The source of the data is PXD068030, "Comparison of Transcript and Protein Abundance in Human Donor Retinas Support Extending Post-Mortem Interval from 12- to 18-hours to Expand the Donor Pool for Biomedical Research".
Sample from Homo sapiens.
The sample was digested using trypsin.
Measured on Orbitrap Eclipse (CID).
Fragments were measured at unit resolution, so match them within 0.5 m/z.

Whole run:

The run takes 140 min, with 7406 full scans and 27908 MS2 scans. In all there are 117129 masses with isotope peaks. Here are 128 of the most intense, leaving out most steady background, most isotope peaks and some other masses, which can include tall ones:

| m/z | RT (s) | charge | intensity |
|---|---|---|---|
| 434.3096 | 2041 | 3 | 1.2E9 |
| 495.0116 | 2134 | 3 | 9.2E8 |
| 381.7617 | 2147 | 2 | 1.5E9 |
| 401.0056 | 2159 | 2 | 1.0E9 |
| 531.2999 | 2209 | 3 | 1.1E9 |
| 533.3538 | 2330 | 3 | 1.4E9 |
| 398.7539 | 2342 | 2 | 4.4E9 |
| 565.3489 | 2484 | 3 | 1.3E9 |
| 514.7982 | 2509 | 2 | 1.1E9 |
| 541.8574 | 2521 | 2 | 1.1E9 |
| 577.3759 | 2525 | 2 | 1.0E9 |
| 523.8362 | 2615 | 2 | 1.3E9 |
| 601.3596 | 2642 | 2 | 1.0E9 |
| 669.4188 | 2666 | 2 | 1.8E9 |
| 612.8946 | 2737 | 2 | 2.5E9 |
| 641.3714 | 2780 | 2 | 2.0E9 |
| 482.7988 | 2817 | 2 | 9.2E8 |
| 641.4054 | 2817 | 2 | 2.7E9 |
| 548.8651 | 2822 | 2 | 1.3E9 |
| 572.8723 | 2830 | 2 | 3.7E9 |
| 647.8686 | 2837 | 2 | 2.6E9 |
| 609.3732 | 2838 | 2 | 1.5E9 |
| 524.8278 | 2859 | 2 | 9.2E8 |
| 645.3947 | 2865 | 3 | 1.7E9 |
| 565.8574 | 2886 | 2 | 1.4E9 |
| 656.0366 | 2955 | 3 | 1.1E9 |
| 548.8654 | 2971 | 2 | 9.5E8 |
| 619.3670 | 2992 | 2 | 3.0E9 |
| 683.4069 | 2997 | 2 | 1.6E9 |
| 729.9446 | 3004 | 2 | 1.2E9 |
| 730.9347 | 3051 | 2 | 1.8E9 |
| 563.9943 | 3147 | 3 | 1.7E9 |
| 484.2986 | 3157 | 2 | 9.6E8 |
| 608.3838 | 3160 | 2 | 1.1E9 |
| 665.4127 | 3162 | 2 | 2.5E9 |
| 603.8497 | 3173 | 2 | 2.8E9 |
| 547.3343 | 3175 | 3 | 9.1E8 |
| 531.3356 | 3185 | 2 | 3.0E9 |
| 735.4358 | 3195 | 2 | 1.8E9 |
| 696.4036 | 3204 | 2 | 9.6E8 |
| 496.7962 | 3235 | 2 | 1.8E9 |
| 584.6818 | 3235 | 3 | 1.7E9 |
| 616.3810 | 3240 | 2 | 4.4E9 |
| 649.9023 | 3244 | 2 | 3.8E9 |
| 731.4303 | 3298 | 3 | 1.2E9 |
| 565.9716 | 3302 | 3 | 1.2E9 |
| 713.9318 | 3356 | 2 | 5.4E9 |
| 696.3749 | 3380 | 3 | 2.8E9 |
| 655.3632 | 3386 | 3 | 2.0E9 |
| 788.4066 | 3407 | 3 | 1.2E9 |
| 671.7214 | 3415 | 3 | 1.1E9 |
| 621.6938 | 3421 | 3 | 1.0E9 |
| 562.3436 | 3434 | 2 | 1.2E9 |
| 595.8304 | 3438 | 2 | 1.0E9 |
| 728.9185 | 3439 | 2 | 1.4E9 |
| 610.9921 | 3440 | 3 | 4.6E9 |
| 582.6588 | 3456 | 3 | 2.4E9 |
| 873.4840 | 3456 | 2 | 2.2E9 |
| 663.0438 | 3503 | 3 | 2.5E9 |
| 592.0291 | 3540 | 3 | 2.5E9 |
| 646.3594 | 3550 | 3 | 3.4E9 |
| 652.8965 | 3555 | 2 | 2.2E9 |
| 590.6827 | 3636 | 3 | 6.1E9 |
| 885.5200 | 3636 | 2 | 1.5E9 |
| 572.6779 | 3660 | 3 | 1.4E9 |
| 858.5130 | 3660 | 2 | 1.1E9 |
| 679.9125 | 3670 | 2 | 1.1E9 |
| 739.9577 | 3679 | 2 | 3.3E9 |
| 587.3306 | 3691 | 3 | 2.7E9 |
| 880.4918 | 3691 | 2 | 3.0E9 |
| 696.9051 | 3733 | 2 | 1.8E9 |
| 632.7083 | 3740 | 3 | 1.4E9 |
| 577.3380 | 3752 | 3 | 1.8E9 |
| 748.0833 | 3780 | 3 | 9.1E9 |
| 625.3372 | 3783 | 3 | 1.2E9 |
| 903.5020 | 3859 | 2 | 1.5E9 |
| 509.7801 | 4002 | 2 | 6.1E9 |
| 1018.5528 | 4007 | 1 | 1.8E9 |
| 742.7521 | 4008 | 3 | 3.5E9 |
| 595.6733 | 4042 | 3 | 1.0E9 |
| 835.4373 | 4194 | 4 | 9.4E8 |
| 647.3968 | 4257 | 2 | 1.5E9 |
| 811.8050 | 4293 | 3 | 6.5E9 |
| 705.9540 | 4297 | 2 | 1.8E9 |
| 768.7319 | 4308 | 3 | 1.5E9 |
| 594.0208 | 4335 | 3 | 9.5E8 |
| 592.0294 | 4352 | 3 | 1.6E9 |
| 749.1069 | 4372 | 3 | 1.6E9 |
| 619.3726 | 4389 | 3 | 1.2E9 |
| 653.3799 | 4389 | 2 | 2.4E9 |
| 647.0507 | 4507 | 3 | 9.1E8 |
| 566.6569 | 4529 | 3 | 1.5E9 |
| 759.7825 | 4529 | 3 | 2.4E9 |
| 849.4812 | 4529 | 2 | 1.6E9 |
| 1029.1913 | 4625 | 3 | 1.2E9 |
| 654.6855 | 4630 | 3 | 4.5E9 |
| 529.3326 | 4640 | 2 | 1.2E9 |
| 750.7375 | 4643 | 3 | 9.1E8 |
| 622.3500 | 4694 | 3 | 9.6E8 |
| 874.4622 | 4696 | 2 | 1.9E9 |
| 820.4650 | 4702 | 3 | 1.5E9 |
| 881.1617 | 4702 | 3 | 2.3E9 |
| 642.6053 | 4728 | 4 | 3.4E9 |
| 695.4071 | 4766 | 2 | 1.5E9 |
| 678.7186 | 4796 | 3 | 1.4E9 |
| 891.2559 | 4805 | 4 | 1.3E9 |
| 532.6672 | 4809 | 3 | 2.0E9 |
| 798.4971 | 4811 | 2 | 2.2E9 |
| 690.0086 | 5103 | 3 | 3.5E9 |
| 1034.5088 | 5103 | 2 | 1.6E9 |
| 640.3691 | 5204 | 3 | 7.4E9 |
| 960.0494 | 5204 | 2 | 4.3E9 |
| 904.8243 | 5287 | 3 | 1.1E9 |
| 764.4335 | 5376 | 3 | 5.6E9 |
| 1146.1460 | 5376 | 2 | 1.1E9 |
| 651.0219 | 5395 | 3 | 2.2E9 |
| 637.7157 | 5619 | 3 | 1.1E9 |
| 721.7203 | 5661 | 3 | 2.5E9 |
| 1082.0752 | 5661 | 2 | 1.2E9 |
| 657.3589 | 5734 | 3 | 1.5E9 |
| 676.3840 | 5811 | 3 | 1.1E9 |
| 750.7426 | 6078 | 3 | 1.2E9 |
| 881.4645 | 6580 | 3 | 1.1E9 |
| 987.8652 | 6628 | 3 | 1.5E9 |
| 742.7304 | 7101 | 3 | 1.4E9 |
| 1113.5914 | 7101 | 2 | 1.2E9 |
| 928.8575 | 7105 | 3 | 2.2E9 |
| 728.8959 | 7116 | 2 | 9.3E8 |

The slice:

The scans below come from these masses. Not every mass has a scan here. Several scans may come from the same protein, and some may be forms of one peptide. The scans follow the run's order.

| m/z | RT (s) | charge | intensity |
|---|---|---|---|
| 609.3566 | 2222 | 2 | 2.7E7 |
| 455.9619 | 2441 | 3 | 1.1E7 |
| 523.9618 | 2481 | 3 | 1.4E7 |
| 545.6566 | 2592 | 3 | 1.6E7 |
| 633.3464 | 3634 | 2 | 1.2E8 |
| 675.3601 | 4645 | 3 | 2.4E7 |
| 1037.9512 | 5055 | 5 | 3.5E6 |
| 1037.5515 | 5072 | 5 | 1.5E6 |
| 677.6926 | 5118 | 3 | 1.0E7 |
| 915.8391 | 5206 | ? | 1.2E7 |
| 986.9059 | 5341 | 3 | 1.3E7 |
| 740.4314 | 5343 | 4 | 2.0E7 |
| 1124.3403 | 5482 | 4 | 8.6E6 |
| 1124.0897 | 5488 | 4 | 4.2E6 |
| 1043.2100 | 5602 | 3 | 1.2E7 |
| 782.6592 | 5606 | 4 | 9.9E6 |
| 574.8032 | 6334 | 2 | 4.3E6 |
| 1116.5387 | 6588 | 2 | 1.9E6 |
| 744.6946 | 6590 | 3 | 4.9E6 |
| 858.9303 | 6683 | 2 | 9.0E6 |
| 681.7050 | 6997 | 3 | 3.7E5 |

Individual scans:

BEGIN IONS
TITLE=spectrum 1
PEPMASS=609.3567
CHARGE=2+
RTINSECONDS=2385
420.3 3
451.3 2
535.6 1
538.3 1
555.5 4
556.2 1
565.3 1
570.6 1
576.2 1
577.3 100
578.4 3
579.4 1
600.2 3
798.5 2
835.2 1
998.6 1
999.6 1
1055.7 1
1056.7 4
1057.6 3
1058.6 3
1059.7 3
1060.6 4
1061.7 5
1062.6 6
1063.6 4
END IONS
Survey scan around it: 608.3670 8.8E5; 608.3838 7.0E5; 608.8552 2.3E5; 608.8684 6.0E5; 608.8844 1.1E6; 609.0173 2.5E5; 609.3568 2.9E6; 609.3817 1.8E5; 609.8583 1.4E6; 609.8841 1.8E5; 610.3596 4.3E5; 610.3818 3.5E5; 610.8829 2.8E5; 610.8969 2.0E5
Fragment assignments: no ion series assigned
ID: unidentified

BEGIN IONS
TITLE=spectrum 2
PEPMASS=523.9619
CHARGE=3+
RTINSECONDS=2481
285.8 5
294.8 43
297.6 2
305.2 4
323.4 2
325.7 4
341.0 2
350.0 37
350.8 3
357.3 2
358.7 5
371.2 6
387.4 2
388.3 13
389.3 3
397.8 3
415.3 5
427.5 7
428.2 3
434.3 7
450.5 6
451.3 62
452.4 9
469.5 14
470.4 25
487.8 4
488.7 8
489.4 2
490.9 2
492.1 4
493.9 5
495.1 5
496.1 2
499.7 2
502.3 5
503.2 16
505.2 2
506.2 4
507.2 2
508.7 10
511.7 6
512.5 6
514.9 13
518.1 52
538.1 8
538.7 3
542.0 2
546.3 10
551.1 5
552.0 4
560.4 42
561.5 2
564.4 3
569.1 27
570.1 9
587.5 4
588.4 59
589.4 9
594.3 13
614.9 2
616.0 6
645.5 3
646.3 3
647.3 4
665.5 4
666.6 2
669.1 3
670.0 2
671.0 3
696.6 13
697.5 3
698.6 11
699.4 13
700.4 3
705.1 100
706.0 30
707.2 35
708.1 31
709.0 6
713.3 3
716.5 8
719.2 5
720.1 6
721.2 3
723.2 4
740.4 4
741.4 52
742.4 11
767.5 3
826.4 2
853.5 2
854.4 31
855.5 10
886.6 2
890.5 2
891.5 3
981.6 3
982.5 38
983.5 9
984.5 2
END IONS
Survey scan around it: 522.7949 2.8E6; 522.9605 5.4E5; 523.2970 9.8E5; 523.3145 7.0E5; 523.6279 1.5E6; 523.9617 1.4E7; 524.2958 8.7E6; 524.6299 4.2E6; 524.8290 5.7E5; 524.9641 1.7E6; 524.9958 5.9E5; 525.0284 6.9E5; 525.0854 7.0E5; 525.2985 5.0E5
Fragment assignments: y1 = 451.3, y2 = 588.4, y2++ = 294.8, y3 = 716.5, y4++ = 415.3, y6++ = 569.1, b2 = 594.3, b3 = 741.4, b4 = 854.4, b5 = 982.5, b6++ = 560.4, y3-NH3 = 699.4, prec-H2O+++ = 518.1, y1 isotope = 452.4, y2 isotope = 589.4, y3-NH3 isotope = 700.4, b3 isotope = 742.4, b4 isotope = 855.5, b5 isotope = 983.5
ID: (tmtpro)-EC(cam)FLQHK(tmtpro) (firm)

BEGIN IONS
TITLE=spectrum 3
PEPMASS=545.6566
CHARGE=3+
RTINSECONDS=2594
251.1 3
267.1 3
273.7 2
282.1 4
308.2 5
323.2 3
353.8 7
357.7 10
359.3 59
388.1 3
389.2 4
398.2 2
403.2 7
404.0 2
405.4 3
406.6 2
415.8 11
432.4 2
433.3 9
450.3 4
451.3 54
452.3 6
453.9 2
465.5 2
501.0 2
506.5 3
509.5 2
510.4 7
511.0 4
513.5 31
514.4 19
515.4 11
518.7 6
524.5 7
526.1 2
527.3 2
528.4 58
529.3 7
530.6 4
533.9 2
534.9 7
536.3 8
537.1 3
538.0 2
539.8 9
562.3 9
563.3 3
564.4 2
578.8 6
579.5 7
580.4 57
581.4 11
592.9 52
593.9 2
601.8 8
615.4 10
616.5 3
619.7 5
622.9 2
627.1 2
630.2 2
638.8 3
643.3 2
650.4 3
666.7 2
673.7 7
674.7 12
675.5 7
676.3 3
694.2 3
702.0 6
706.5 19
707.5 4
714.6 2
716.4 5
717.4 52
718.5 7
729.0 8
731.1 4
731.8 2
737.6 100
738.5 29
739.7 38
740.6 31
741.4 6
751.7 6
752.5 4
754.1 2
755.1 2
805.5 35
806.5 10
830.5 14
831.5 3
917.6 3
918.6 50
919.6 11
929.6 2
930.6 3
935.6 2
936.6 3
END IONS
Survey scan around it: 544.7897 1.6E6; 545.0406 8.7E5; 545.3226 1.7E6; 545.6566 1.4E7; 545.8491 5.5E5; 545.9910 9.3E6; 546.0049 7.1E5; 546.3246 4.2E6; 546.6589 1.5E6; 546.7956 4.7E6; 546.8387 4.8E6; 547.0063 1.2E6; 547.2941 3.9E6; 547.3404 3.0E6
Fragment assignments: y1 = 451.3, y2 = 580.4, y3 = 717.4, y3++ = 359.3, y4 = 830.5, y4++ = 415.8, y5 = 929.6, y7++ = 601.8, b1 = 433.3, b3 = 706.5, b4 = 805.5, b5 = 918.6, b6++ = 528.4, b7++ = 592.9, y2-H2O = 562.3, prec-H2O+++ = 539.8, y1 isotope = 452.3, y2 isotope = 581.4, b3 isotope = 707.5, y3 isotope = 718.5, b4 isotope = 806.5, y4 isotope = 831.5, b5 isotope = 919.6
ID: (tmtpro)-QLC(cam)VLHEK(tmtpro) (firm)

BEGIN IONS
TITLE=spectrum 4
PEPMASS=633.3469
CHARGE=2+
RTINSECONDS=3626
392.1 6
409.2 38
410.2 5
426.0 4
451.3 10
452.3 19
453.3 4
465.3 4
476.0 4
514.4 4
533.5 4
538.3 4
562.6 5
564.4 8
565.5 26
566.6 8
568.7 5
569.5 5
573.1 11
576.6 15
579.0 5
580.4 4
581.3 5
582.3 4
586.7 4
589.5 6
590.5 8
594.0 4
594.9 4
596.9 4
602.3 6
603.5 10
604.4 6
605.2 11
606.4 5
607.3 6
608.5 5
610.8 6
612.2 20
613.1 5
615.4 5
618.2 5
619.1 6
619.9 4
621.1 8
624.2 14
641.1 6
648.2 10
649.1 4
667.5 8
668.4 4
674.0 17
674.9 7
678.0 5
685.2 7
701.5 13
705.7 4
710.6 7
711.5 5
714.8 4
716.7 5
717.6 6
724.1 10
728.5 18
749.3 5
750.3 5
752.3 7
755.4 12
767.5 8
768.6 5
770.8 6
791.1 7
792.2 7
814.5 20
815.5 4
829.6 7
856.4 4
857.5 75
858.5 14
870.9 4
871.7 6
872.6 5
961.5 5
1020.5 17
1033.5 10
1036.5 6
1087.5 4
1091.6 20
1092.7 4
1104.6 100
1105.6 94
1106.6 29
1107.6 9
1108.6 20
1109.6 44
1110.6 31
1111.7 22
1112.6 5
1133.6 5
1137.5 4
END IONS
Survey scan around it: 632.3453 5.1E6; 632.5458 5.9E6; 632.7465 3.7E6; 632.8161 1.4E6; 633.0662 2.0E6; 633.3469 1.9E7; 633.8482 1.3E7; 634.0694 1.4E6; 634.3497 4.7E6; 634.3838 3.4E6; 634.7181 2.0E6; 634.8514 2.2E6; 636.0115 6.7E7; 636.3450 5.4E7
Fragment assignments: y3 = 409.2, y4 = 538.3, y5 = 701.5, y6 = 814.5, b1 = 452.3, b2 = 565.5, b3 = 728.5, b4 = 857.5, b5 = 1020.5, b6 = 1091.6, prec-H2O++ = 624.2, y3 isotope = 410.2, b1 isotope = 453.3, b2 isotope = 566.6, y6 isotope = 815.5, b4 isotope = 858.5, b6 isotope = 1092.7
ID: (tmtpro)-FLYEYAR (firm)

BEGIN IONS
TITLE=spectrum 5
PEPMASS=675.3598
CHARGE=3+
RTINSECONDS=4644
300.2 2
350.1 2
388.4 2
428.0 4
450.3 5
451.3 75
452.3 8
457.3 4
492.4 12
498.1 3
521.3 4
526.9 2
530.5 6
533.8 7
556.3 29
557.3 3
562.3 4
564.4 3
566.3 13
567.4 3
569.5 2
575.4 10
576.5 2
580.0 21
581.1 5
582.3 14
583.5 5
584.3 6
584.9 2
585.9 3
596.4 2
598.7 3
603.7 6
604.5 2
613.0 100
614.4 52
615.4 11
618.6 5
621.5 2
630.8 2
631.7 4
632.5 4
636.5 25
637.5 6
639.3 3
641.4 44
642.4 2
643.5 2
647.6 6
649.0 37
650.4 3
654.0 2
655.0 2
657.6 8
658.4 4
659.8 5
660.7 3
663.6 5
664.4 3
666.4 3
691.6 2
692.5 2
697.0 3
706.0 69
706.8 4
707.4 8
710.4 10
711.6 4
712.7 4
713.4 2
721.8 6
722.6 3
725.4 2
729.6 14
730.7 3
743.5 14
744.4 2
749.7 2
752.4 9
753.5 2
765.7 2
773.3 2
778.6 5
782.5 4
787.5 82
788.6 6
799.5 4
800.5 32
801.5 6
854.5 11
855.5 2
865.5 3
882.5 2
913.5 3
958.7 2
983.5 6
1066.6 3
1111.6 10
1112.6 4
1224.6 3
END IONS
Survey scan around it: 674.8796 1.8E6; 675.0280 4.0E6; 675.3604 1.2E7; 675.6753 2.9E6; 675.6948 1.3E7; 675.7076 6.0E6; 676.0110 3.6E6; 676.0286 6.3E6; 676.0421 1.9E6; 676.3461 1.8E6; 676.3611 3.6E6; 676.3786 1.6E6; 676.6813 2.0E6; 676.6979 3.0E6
Fragment assignments: y1 = 451.3, y2 = 614.4, y3 = 743.5, y4 = 800.5, y5 = 913.5, y5++ = 457.3, y6++ = 521.3, y7++ = 585.9, b3 = 707.4, b4 = 854.5, b5 = 983.5, b5++ = 492.4, b6 = 1111.6, b6++ = 556.3, b7 = 1224.6, b7++ = 613.0, b8++ = 641.4, b9++ = 706.0, b10++ = 787.5, y2-H2O = 596.4, y4-H2O = 782.5, a2 = 566.3, y1 isotope = 452.3, y2 isotope = 615.4, y3 isotope = 744.4, y4 isotope = 801.5, b4 isotope = 855.5, b6 isotope = 1112.6
ID: (tmtpro)-C(cam)ELFEQLGEYK(tmtpro) (firm)

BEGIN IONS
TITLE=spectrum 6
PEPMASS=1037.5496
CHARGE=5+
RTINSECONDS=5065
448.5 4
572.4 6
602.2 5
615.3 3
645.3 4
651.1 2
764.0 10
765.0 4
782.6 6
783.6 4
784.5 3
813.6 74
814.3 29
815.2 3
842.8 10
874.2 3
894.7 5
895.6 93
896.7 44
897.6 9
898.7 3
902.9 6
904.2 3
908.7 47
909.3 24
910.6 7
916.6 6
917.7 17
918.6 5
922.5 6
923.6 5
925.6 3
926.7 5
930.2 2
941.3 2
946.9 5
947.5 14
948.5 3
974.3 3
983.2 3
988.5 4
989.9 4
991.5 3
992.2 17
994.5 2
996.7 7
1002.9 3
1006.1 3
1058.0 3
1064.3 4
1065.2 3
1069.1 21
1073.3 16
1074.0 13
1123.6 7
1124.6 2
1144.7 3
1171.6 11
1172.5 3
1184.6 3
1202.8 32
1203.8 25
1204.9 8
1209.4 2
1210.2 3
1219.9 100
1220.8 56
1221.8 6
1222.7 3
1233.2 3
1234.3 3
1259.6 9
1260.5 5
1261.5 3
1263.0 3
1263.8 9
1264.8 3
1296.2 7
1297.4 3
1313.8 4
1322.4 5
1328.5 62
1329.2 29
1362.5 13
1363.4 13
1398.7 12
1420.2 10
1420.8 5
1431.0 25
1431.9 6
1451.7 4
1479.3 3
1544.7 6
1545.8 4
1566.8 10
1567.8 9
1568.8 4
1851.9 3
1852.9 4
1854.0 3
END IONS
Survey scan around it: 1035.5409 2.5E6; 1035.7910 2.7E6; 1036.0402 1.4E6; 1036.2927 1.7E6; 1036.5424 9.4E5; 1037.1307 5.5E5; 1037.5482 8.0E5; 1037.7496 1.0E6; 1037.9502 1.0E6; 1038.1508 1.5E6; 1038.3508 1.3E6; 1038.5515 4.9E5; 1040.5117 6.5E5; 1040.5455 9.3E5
Fragment assignments: y15++ = 1171.6, y16++ = 1219.9, y19++ = 1362.5, y20++ = 1420.2, y31+++ = 1328.5, b3 = 572.4, b5 = 782.6, b6 = 895.6, b9 = 1202.8, b15++ = 909.3, b6 isotope = 896.7, b9 isotope = 1203.8
ID: (tmtpro)-APVPLLPPLPPPPPEPESSEDPTSPPEPQDLSSSVC(cam)K(tmtpro)EEK(tmtpro) (good)

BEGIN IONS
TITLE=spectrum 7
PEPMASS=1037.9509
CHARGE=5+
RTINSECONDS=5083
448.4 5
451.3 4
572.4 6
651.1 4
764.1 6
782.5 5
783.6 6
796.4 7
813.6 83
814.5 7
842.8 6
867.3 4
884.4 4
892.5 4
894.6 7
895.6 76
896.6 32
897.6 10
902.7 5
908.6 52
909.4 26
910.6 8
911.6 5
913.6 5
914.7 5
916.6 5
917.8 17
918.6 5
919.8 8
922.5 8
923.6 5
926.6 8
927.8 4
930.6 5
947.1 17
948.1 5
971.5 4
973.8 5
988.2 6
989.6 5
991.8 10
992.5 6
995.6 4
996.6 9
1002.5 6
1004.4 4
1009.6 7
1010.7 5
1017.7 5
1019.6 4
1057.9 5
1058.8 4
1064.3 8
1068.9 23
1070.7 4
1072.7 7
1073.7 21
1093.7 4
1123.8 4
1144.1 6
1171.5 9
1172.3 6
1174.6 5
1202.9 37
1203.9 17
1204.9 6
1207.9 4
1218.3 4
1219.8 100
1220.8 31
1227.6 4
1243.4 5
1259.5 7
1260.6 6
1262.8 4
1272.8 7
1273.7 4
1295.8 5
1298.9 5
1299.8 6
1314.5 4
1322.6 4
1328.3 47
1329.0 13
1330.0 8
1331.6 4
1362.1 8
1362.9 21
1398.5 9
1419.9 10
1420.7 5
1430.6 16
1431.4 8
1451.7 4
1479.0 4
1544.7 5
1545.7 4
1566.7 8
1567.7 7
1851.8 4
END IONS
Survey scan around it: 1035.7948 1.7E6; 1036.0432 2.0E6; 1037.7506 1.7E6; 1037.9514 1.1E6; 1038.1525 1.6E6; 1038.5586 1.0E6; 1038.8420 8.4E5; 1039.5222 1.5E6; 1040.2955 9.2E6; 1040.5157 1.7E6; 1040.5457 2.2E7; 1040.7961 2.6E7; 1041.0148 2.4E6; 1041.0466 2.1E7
Fragment assignments: y1 = 451.3, y15++ = 1171.5, y16++ = 1219.8, y19++ = 1362.1, y20++ = 1419.9, y20+++ = 947.1, y31+++ = 1328.3, y34+++ = 1430.6, b3 = 572.4, b5 = 782.5, b6 = 895.6, b9 = 1202.9, b10 = 1299.8, b6 isotope = 896.6, b9 isotope = 1203.9
ID: (tmtpro)-APVPLLPPLPPPPPEPESSEDPTSPPEPQDLSSSVC(cam)K(tmtpro)EEK(tmtpro) with an M+2 precursor (good)

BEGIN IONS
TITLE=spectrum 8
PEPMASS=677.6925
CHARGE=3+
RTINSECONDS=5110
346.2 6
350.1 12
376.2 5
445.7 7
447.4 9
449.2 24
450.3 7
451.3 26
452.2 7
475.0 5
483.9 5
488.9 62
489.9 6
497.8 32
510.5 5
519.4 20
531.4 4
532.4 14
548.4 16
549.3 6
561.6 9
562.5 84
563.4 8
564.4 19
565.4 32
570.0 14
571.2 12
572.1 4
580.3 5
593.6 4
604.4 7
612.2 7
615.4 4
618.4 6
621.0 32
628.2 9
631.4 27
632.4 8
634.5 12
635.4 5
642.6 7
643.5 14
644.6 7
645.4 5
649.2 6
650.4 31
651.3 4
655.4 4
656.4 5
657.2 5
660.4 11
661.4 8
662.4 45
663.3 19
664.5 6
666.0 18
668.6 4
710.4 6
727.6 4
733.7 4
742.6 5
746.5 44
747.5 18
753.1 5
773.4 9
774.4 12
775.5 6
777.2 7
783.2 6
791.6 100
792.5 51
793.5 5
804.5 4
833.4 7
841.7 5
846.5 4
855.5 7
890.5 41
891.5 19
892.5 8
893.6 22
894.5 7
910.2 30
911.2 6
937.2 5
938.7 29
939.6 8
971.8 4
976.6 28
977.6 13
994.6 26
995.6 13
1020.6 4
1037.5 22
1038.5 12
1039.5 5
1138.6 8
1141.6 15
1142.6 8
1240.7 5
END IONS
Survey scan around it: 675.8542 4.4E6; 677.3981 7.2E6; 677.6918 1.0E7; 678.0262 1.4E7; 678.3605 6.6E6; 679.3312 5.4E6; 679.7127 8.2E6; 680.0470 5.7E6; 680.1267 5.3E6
Fragment assignments: y3 = 350.1, y4 = 449.2, y5 = 548.4, y6 = 662.4, y8 = 890.5, y8++ = 445.7, y9 = 1037.5, y9++ = 519.4, y10 = 1138.6, y10++ = 570.0, y11++ = 643.5, b2 = 532.4, b3 = 631.4, b4 = 746.5, b5 = 893.6, b5++ = 447.4, b6 = 994.6, b6++ = 497.8, b7 = 1141.6, b8 = 1240.7, b8++ = 621.0, b13++ = 910.2, b14++ = 938.7, y7-H2O = 773.4, y11-H2O++ = 634.5, b6-H2O = 976.6, b7-H2O++ = 562.5, y7 or b11++ = 791.6, y4 isotope = 450.3, y5 isotope = 549.3, b3 isotope = 632.4, y6 isotope = 663.3, b4 isotope = 747.5, y8 isotope = 891.5, b5 isotope = 894.5, b6 isotope = 995.6, y9 isotope = 1038.5, b7 isotope = 1142.6
ID: (tmtpro)-NLVDFTFVENVVHGH (firm)

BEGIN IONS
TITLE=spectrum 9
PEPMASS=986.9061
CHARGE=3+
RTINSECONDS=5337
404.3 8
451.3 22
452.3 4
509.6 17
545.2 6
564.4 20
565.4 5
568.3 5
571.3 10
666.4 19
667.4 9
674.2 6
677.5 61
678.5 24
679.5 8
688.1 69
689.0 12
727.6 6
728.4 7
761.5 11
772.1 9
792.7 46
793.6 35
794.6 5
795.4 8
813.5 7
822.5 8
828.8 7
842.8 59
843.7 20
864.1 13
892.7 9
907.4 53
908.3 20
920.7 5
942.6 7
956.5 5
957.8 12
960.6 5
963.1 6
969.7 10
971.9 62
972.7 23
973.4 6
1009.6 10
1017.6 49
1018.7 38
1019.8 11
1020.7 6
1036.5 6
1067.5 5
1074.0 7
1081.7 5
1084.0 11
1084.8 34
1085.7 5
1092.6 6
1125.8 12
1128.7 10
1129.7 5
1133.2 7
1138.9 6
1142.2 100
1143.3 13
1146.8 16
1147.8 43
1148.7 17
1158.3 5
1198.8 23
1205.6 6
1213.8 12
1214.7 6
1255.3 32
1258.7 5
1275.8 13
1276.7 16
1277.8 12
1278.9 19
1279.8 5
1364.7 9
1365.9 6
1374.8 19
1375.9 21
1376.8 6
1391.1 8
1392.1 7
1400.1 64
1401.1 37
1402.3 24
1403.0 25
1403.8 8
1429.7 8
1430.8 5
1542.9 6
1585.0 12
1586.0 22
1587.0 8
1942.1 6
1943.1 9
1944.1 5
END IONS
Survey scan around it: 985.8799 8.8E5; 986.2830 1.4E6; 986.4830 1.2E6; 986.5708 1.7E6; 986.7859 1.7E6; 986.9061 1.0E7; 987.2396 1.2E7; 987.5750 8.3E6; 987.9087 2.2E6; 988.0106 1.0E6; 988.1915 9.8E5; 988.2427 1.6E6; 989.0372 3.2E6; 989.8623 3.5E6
Fragment assignments: y1 = 451.3, y2 = 564.4, y3 = 677.5, y5 = 920.7, y6 = 1017.6, y6++ = 509.6, y8 = 1275.8, y12++ = 1009.6, b1 = 404.3, b3 = 666.4, b4 = 795.4, b5 = 942.6, b9++ = 842.8, b10++ = 907.4, b11 = 1942.1, b11++ = 971.9, b13++ = 1084.0, y7-H2O = 1128.7, y8-NH3 = 1258.7, y9++ or b6++ = 688.1, y9 or b6 = 1374.8, y11 or b8 = 1585.0, y1 isotope = 452.3, y2 isotope = 565.4, b3 isotope = 667.4, y3 isotope = 678.5, y6 isotope = 1018.7
ID: (tmtpro)-VFDEFK(tmtpro)PLVEEPQN(deam)LIK(tmtpro) (good)

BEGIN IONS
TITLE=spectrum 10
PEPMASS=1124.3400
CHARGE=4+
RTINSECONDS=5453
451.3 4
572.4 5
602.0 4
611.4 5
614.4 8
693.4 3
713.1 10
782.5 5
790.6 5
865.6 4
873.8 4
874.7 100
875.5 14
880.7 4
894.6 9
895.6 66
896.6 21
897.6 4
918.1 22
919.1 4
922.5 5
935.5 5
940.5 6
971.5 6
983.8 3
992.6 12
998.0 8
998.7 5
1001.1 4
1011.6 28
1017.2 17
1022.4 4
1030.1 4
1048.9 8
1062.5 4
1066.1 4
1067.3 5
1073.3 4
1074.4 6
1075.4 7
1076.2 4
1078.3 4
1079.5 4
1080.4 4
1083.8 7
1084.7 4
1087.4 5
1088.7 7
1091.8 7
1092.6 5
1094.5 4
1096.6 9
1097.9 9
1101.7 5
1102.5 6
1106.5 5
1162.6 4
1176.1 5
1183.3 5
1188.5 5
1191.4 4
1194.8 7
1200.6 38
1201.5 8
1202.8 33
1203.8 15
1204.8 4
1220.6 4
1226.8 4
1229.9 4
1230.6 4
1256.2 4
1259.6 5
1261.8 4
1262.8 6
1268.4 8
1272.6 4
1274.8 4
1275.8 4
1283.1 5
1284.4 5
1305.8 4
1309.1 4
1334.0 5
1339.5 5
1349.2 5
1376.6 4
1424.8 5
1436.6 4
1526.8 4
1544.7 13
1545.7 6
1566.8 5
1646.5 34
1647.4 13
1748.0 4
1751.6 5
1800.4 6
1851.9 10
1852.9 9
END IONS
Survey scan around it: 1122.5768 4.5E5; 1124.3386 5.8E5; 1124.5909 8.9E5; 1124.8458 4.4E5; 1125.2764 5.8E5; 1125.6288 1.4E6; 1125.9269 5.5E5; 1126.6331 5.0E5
Fragment assignments: y1 = 451.3, y2 = 611.4, y6 = 971.5, y10 = 1424.8, y10++ = 713.1, y13 = 1748.0, y13++ = 874.7, y14++ = 918.1, y16++ = 1017.2, y28++ = 1646.5, b3 = 572.4, b5 = 782.5, b6 = 895.6, b7 = 992.6, b9 = 1202.8, y3-NH3 = 693.4, b6 isotope = 896.6, b9 isotope = 1203.8
ID: (tmtpro)-APVPLLPPLPPPPPEPESSEDPTSPPEPQDLSSSVC(cam)K(tmtpro) with an M+1 precursor (good)

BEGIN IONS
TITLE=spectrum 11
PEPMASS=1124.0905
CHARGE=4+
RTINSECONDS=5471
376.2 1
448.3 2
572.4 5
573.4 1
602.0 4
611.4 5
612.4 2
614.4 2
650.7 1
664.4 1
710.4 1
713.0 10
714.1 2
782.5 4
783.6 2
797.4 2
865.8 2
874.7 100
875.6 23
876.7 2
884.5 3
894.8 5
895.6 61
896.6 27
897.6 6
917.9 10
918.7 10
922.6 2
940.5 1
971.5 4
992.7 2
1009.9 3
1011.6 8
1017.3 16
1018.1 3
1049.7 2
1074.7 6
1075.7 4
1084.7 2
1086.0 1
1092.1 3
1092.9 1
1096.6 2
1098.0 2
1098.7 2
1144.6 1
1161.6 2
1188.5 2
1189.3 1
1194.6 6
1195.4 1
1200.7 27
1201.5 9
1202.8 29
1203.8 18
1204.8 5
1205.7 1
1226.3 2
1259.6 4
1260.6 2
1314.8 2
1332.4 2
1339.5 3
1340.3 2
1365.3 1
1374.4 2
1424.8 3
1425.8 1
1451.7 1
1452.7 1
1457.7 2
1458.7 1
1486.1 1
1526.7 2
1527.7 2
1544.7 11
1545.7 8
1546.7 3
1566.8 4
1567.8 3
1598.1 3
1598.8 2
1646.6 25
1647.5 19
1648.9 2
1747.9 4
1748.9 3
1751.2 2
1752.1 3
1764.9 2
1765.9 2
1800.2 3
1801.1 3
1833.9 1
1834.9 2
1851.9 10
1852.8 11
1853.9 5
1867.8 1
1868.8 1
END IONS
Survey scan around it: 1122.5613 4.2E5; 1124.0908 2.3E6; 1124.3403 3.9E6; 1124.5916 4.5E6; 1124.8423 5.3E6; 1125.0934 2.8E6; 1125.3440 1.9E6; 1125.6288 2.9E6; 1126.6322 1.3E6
Compared with scan 6, this peptide measures about 690.38 Da lighter. Shared peaks include that scan's b3, b5, b6 and b9. Shifted by that mass, divided by the ion's charge: scan 6's y16++ to 874.7 (y13++ here), y19++ to 1017.3 (y16++ here), y20++ to 1074.7 (y17++ here).
Fragment assignments: y2 = 611.4, y5 = 884.5, y6 = 971.5, y10 = 1424.8, y10++ = 713.0, y13 = 1747.9, y13++ = 874.7, y14++ = 917.9, y16++ = 1017.3, y17++ = 1074.7, y22++ = 1339.5, y27++ = 1598.1, y28++ = 1646.6, b3 = 572.4, b5 = 782.5, b6 = 895.6, b9 = 1202.8, b3 isotope = 573.4, y2 isotope = 612.4, b5 isotope = 783.6, b6 isotope = 896.6, b9 isotope = 1203.8, y10 isotope = 1425.8, y13 isotope = 1748.9
ID: (tmtpro)-APVPLLPPLPPPPPEPESSEDPTSPPEPQDLSSSVC(cam)K(tmtpro) (firm)

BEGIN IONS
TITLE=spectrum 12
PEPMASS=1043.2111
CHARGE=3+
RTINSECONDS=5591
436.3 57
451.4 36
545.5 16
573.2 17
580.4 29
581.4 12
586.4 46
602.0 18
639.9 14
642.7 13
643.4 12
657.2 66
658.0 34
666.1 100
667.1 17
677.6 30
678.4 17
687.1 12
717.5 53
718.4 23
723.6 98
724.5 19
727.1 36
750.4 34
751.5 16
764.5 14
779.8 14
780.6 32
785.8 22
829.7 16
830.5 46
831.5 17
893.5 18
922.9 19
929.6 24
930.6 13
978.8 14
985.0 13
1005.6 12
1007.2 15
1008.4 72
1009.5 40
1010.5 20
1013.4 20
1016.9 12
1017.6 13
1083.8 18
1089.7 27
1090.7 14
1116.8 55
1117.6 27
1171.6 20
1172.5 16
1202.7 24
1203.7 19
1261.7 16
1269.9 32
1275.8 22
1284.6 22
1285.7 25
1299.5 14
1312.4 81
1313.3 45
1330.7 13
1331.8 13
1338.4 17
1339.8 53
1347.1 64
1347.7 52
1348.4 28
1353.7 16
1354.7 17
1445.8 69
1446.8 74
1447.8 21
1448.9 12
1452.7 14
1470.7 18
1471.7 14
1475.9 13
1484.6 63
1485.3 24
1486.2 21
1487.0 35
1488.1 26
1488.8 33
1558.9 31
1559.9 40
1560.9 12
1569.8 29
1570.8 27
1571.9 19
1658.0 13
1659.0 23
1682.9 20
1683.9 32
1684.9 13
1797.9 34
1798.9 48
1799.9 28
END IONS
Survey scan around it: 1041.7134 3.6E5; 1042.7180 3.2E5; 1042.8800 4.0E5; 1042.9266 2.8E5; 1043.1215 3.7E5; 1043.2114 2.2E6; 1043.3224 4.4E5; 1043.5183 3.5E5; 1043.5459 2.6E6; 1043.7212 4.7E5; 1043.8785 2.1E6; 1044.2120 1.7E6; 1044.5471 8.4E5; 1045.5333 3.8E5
Compared with scan 3, this peptide measures about 1492.66 Da heavier. The peaks in common include scan 3's y1, y2, y3, y4, y5 and y7++.
Fragment assignments: y1 = 451.4, y2 = 580.4, y3 = 717.5, y4 = 830.5, y5 = 929.6, y6 = 1089.7, y6++ = 545.5, y7 = 1202.7, y7++ = 602.0, y8 = 1330.7, y8++ = 666.1, y9 = 1445.8, y9++ = 723.6, y10 = 1558.9, y10++ = 779.8, y11 = 1658.0, y11++ = 829.7, y20++ = 1347.1, b1 = 436.3, b4 = 764.5, b5 = 893.5, b6 = 1008.4, b7 = 1171.6, b8 = 1284.6, b10 = 1470.7, b11 = 1569.8, b12 = 1682.9, b13 = 1797.9, b9-H2O = 1353.7, b10-H2O = 1452.7, b10-H2O++ = 727.1, y12+++ or b7++ = 586.4, y2 isotope = 581.4, y3 isotope = 718.4, y4 isotope = 831.5, y5 isotope = 930.6, b6 isotope = 1009.5, y6 isotope = 1090.7, b7 isotope = 1172.5, y7 isotope = 1203.7, y8 isotope = 1331.8, y9 isotope = 1446.8, b10 isotope = 1471.7, b11 isotope = 1570.8
ID: (tmtpro)-MPC(cam)AEDYLSVVLN(deam)QLC(cam)VLHEK(tmtpro) (good)

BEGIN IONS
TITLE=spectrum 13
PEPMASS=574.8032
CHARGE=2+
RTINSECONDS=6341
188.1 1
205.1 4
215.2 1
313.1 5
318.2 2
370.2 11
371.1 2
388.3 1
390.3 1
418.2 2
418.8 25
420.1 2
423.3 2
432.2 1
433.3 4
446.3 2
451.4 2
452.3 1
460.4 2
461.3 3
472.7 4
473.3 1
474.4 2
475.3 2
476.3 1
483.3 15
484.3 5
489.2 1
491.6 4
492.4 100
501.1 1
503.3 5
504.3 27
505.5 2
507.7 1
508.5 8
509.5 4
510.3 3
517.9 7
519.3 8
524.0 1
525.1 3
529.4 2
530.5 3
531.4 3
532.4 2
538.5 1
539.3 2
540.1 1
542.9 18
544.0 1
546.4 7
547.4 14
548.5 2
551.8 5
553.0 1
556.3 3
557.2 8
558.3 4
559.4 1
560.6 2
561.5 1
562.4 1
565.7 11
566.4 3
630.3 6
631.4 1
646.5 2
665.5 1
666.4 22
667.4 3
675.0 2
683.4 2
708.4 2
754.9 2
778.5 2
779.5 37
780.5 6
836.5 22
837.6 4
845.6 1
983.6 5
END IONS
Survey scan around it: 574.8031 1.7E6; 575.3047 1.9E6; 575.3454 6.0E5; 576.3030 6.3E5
Fragment assignments: y2 = 313.1, y3 = 370.2, y4 = 483.3, y5 = 630.3, b2 = 519.3, b3 = 666.4, b4 = 779.5, b5 = 836.5, b6 = 983.6, prec-H2O++ = 565.7, y3 isotope = 371.1, y4 isotope = 484.3, y5 isotope = 631.4, b3 isotope = 667.4, b4 isotope = 780.5, b5 isotope = 837.6
ID: (tmtpro)-DVFLGM(ox)F (firm)

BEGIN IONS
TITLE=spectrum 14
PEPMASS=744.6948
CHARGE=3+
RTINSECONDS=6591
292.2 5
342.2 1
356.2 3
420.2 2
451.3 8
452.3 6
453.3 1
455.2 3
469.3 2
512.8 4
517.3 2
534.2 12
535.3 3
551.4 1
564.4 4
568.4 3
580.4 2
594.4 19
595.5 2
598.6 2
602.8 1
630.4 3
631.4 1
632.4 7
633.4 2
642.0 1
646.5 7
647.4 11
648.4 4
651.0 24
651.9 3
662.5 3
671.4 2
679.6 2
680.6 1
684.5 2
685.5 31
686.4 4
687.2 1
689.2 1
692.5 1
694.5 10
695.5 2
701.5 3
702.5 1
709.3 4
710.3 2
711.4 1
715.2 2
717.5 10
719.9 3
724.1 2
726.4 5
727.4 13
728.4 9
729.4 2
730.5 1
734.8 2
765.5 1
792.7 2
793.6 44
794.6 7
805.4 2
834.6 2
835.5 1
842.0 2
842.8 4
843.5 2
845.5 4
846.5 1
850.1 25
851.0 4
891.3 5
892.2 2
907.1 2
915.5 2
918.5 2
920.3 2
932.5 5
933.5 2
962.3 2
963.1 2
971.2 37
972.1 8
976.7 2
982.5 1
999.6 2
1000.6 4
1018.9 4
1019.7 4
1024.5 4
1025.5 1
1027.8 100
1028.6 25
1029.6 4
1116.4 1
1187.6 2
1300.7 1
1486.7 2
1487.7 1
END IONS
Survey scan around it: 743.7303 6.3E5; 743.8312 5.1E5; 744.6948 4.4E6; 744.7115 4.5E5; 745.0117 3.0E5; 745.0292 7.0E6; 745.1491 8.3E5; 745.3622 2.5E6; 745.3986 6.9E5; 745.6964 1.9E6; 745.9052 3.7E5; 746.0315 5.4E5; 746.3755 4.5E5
Fragment assignments: y2 = 292.2, y4 = 534.2, y5 = 647.4, y7 = 845.5, y8 = 932.5, b1 = 452.3, b3 = 709.3, b6 = 1024.5, b7++ = 594.4, b8++ = 651.0, b9++ = 694.5, b10 = 1486.7, b11++ = 793.6, b12++ = 850.1, b14++ = 971.2, b15++ = 1027.8, y5-NH3 = 630.4, b5-H2O = 891.3, b9-H2O++ = 685.5, b1 isotope = 453.3, y4 isotope = 535.3, y5-NH3 isotope = 631.4, y5 isotope = 648.4, b3 isotope = 710.3, y7 isotope = 846.5, b5-H2O isotope = 892.2, y8 isotope = 933.5, b6 isotope = 1025.5, b10 isotope = 1487.7
ID: (tmtpro)-M(ox)PC(cam)AEDYLSVVLNQLC(cam) (firm)

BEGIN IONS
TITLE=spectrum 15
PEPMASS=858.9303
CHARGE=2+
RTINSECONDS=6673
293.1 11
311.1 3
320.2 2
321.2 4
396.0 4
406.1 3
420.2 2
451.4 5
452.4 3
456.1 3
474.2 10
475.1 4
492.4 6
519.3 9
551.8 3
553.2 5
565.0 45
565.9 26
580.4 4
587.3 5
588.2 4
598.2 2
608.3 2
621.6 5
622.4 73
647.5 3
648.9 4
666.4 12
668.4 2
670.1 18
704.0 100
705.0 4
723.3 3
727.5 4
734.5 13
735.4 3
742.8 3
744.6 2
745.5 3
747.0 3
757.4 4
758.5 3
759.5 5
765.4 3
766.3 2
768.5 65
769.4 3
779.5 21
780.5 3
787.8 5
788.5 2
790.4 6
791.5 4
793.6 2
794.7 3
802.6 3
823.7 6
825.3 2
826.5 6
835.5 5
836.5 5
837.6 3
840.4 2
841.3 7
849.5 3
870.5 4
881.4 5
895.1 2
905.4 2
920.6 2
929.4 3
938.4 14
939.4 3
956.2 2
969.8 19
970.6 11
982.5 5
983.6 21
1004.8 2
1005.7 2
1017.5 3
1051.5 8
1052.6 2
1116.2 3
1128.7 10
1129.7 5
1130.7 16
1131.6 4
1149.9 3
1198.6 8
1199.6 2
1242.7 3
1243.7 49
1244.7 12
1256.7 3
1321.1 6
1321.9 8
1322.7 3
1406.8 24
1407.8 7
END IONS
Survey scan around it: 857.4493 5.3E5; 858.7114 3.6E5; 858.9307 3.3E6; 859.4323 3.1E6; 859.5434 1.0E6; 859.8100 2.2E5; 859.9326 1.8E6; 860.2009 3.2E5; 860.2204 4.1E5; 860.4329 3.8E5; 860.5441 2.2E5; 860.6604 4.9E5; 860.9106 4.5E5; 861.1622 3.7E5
Relative to scan 13, this peptide measures about 568.25 Da heavier. The peaks in common include that scan's b2, b3, b4 and b6. Shifted by that mass: that scan's y2 to 881.4 (y6 here), y3 to 938.4 (y7 here), y4 to 1051.5 (y8 here), y5 to 1198.6 (y9 here).
Fragment assignments: y2 = 311.1, y3 = 474.2, y4 = 587.3, y5 = 734.5, y6 = 881.4, y7 = 938.4, y8 = 1051.5, y9 = 1198.6, b1 = 420.2, b2 = 519.3, b3 = 666.4, b4 = 779.5, b6 = 983.6, b7 = 1130.7, b8 = 1243.7, b9 = 1406.8, y2-H2O = 293.1, y3 isotope = 475.1, y5 isotope = 735.4, b4 isotope = 780.5, y7 isotope = 939.4, y8 isotope = 1052.6, b7 isotope = 1131.6, y9 isotope = 1199.6, b8 isotope = 1244.7, b9 isotope = 1407.8
ID: (tmtpro)-DVFLGM(ox)FLYEY (firm)

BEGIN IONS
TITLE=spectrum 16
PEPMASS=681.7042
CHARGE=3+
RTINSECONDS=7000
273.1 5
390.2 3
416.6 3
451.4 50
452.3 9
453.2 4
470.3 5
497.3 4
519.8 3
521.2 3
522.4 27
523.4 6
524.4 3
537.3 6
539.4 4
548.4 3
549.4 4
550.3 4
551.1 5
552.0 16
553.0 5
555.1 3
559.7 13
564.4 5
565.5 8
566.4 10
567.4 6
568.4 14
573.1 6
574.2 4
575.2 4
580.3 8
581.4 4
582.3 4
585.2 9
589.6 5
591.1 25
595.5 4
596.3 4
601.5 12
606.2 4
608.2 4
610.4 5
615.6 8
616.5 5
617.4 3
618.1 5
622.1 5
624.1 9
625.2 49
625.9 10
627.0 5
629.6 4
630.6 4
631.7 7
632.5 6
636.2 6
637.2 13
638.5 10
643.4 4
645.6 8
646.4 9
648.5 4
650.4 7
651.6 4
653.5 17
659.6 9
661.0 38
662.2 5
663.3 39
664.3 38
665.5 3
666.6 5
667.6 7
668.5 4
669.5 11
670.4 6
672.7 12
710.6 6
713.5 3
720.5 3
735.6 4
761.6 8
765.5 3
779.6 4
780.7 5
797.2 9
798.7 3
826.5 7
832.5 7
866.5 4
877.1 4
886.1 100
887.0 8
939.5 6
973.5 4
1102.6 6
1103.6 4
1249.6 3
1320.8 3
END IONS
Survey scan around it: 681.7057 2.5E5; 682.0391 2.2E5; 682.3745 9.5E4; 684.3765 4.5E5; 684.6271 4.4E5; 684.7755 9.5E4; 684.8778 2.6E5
Fragment assignments: y1 = 451.4, y2 = 522.4, y3 = 669.5, y4 = 832.5, y8++ = 637.2, y12++ = 886.1, b2 = 273.1, b5 = 643.4, b13++ = 797.2, b5-H2O = 625.2, y1 isotope = 452.3, y2 isotope = 523.4, y3 isotope = 670.4
ID: (ac)-MVPLC(cam)QVEVLYFAK(tmtpro) (good)

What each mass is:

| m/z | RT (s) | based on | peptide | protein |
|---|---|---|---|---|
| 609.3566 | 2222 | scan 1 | unknown | - |
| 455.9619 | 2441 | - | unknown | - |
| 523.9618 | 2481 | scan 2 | (tmtpro)-EC(cam)FLQHK(tmtpro) | ALB |
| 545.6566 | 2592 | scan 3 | (tmtpro)-QLC(cam)VLHEK(tmtpro) | ALB |
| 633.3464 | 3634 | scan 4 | (tmtpro)-FLYEYAR | ALB |
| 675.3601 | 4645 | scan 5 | (tmtpro)-C(cam)ELFEQLGEYK(tmtpro) | ALB |
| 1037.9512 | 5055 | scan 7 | (tmtpro)-APVPLLPPLPPPPPEPESSEDPTSPPEPQDLSSSVC(cam)K(tmtpro)EEK(tmtpro) with an M+2 precursor | MECP2 |
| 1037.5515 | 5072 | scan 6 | (tmtpro)-APVPLLPPLPPPPPEPESSEDPTSPPEPQDLSSSVC(cam)K(tmtpro)EEK(tmtpro) | MECP2 |
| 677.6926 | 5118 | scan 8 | (tmtpro)-NLVDFTFVENVVHGH | NSDHL |
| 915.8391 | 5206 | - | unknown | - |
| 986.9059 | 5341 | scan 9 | (tmtpro)-VFDEFK(tmtpro)PLVEEPQN(deam)LIK(tmtpro) | ALB |
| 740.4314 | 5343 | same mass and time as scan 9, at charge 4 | (tmtpro)-VFDEFK(tmtpro)PLVEEPQN(deam)LIK(tmtpro) | ALB |
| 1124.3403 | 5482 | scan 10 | (tmtpro)-APVPLLPPLPPPPPEPESSEDPTSPPEPQDLSSSVC(cam)K(tmtpro) with an M+1 precursor | MECP2 |
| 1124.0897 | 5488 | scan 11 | (tmtpro)-APVPLLPPLPPPPPEPESSEDPTSPPEPQDLSSSVC(cam)K(tmtpro) | MECP2 |
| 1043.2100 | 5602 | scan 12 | (tmtpro)-MPC(cam)AEDYLSVVLN(deam)QLC(cam)VLHEK(tmtpro) | ALB |
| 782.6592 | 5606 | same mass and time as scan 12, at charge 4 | (tmtpro)-MPC(cam)AEDYLSVVLN(deam)QLC(cam)VLHEK(tmtpro) | ALB |
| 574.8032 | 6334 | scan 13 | (tmtpro)-DVFLGM(ox)F | ALB |
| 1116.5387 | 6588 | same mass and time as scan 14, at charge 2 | (tmtpro)-M(ox)PC(cam)AEDYLSVVLNQLC(cam) | ALB |
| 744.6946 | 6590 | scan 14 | (tmtpro)-M(ox)PC(cam)AEDYLSVVLNQLC(cam) | ALB |
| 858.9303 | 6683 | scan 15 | (tmtpro)-DVFLGM(ox)FLYEY | ALB |
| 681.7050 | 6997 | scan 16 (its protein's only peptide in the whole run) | (ac)-MVPLC(cam)QVEVLYFAK(tmtpro) | MOCS2 (rests on one peptide) |

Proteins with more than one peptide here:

- Scans 2, 3, 4, 5, 9, 12, 13, 14 and 15: 9 peptides of Albumin (ALB, P02768). These scans cover residues 124-130, 348-360, 397-413, 416-426 and 470-490 of its 609 residues.
- Scans 6, 7, 10 and 11: 2 peptides of Methyl-CpG-binding protein 2 (MECP2, P51608). These scans cover residues 378-417 of its 486 residues.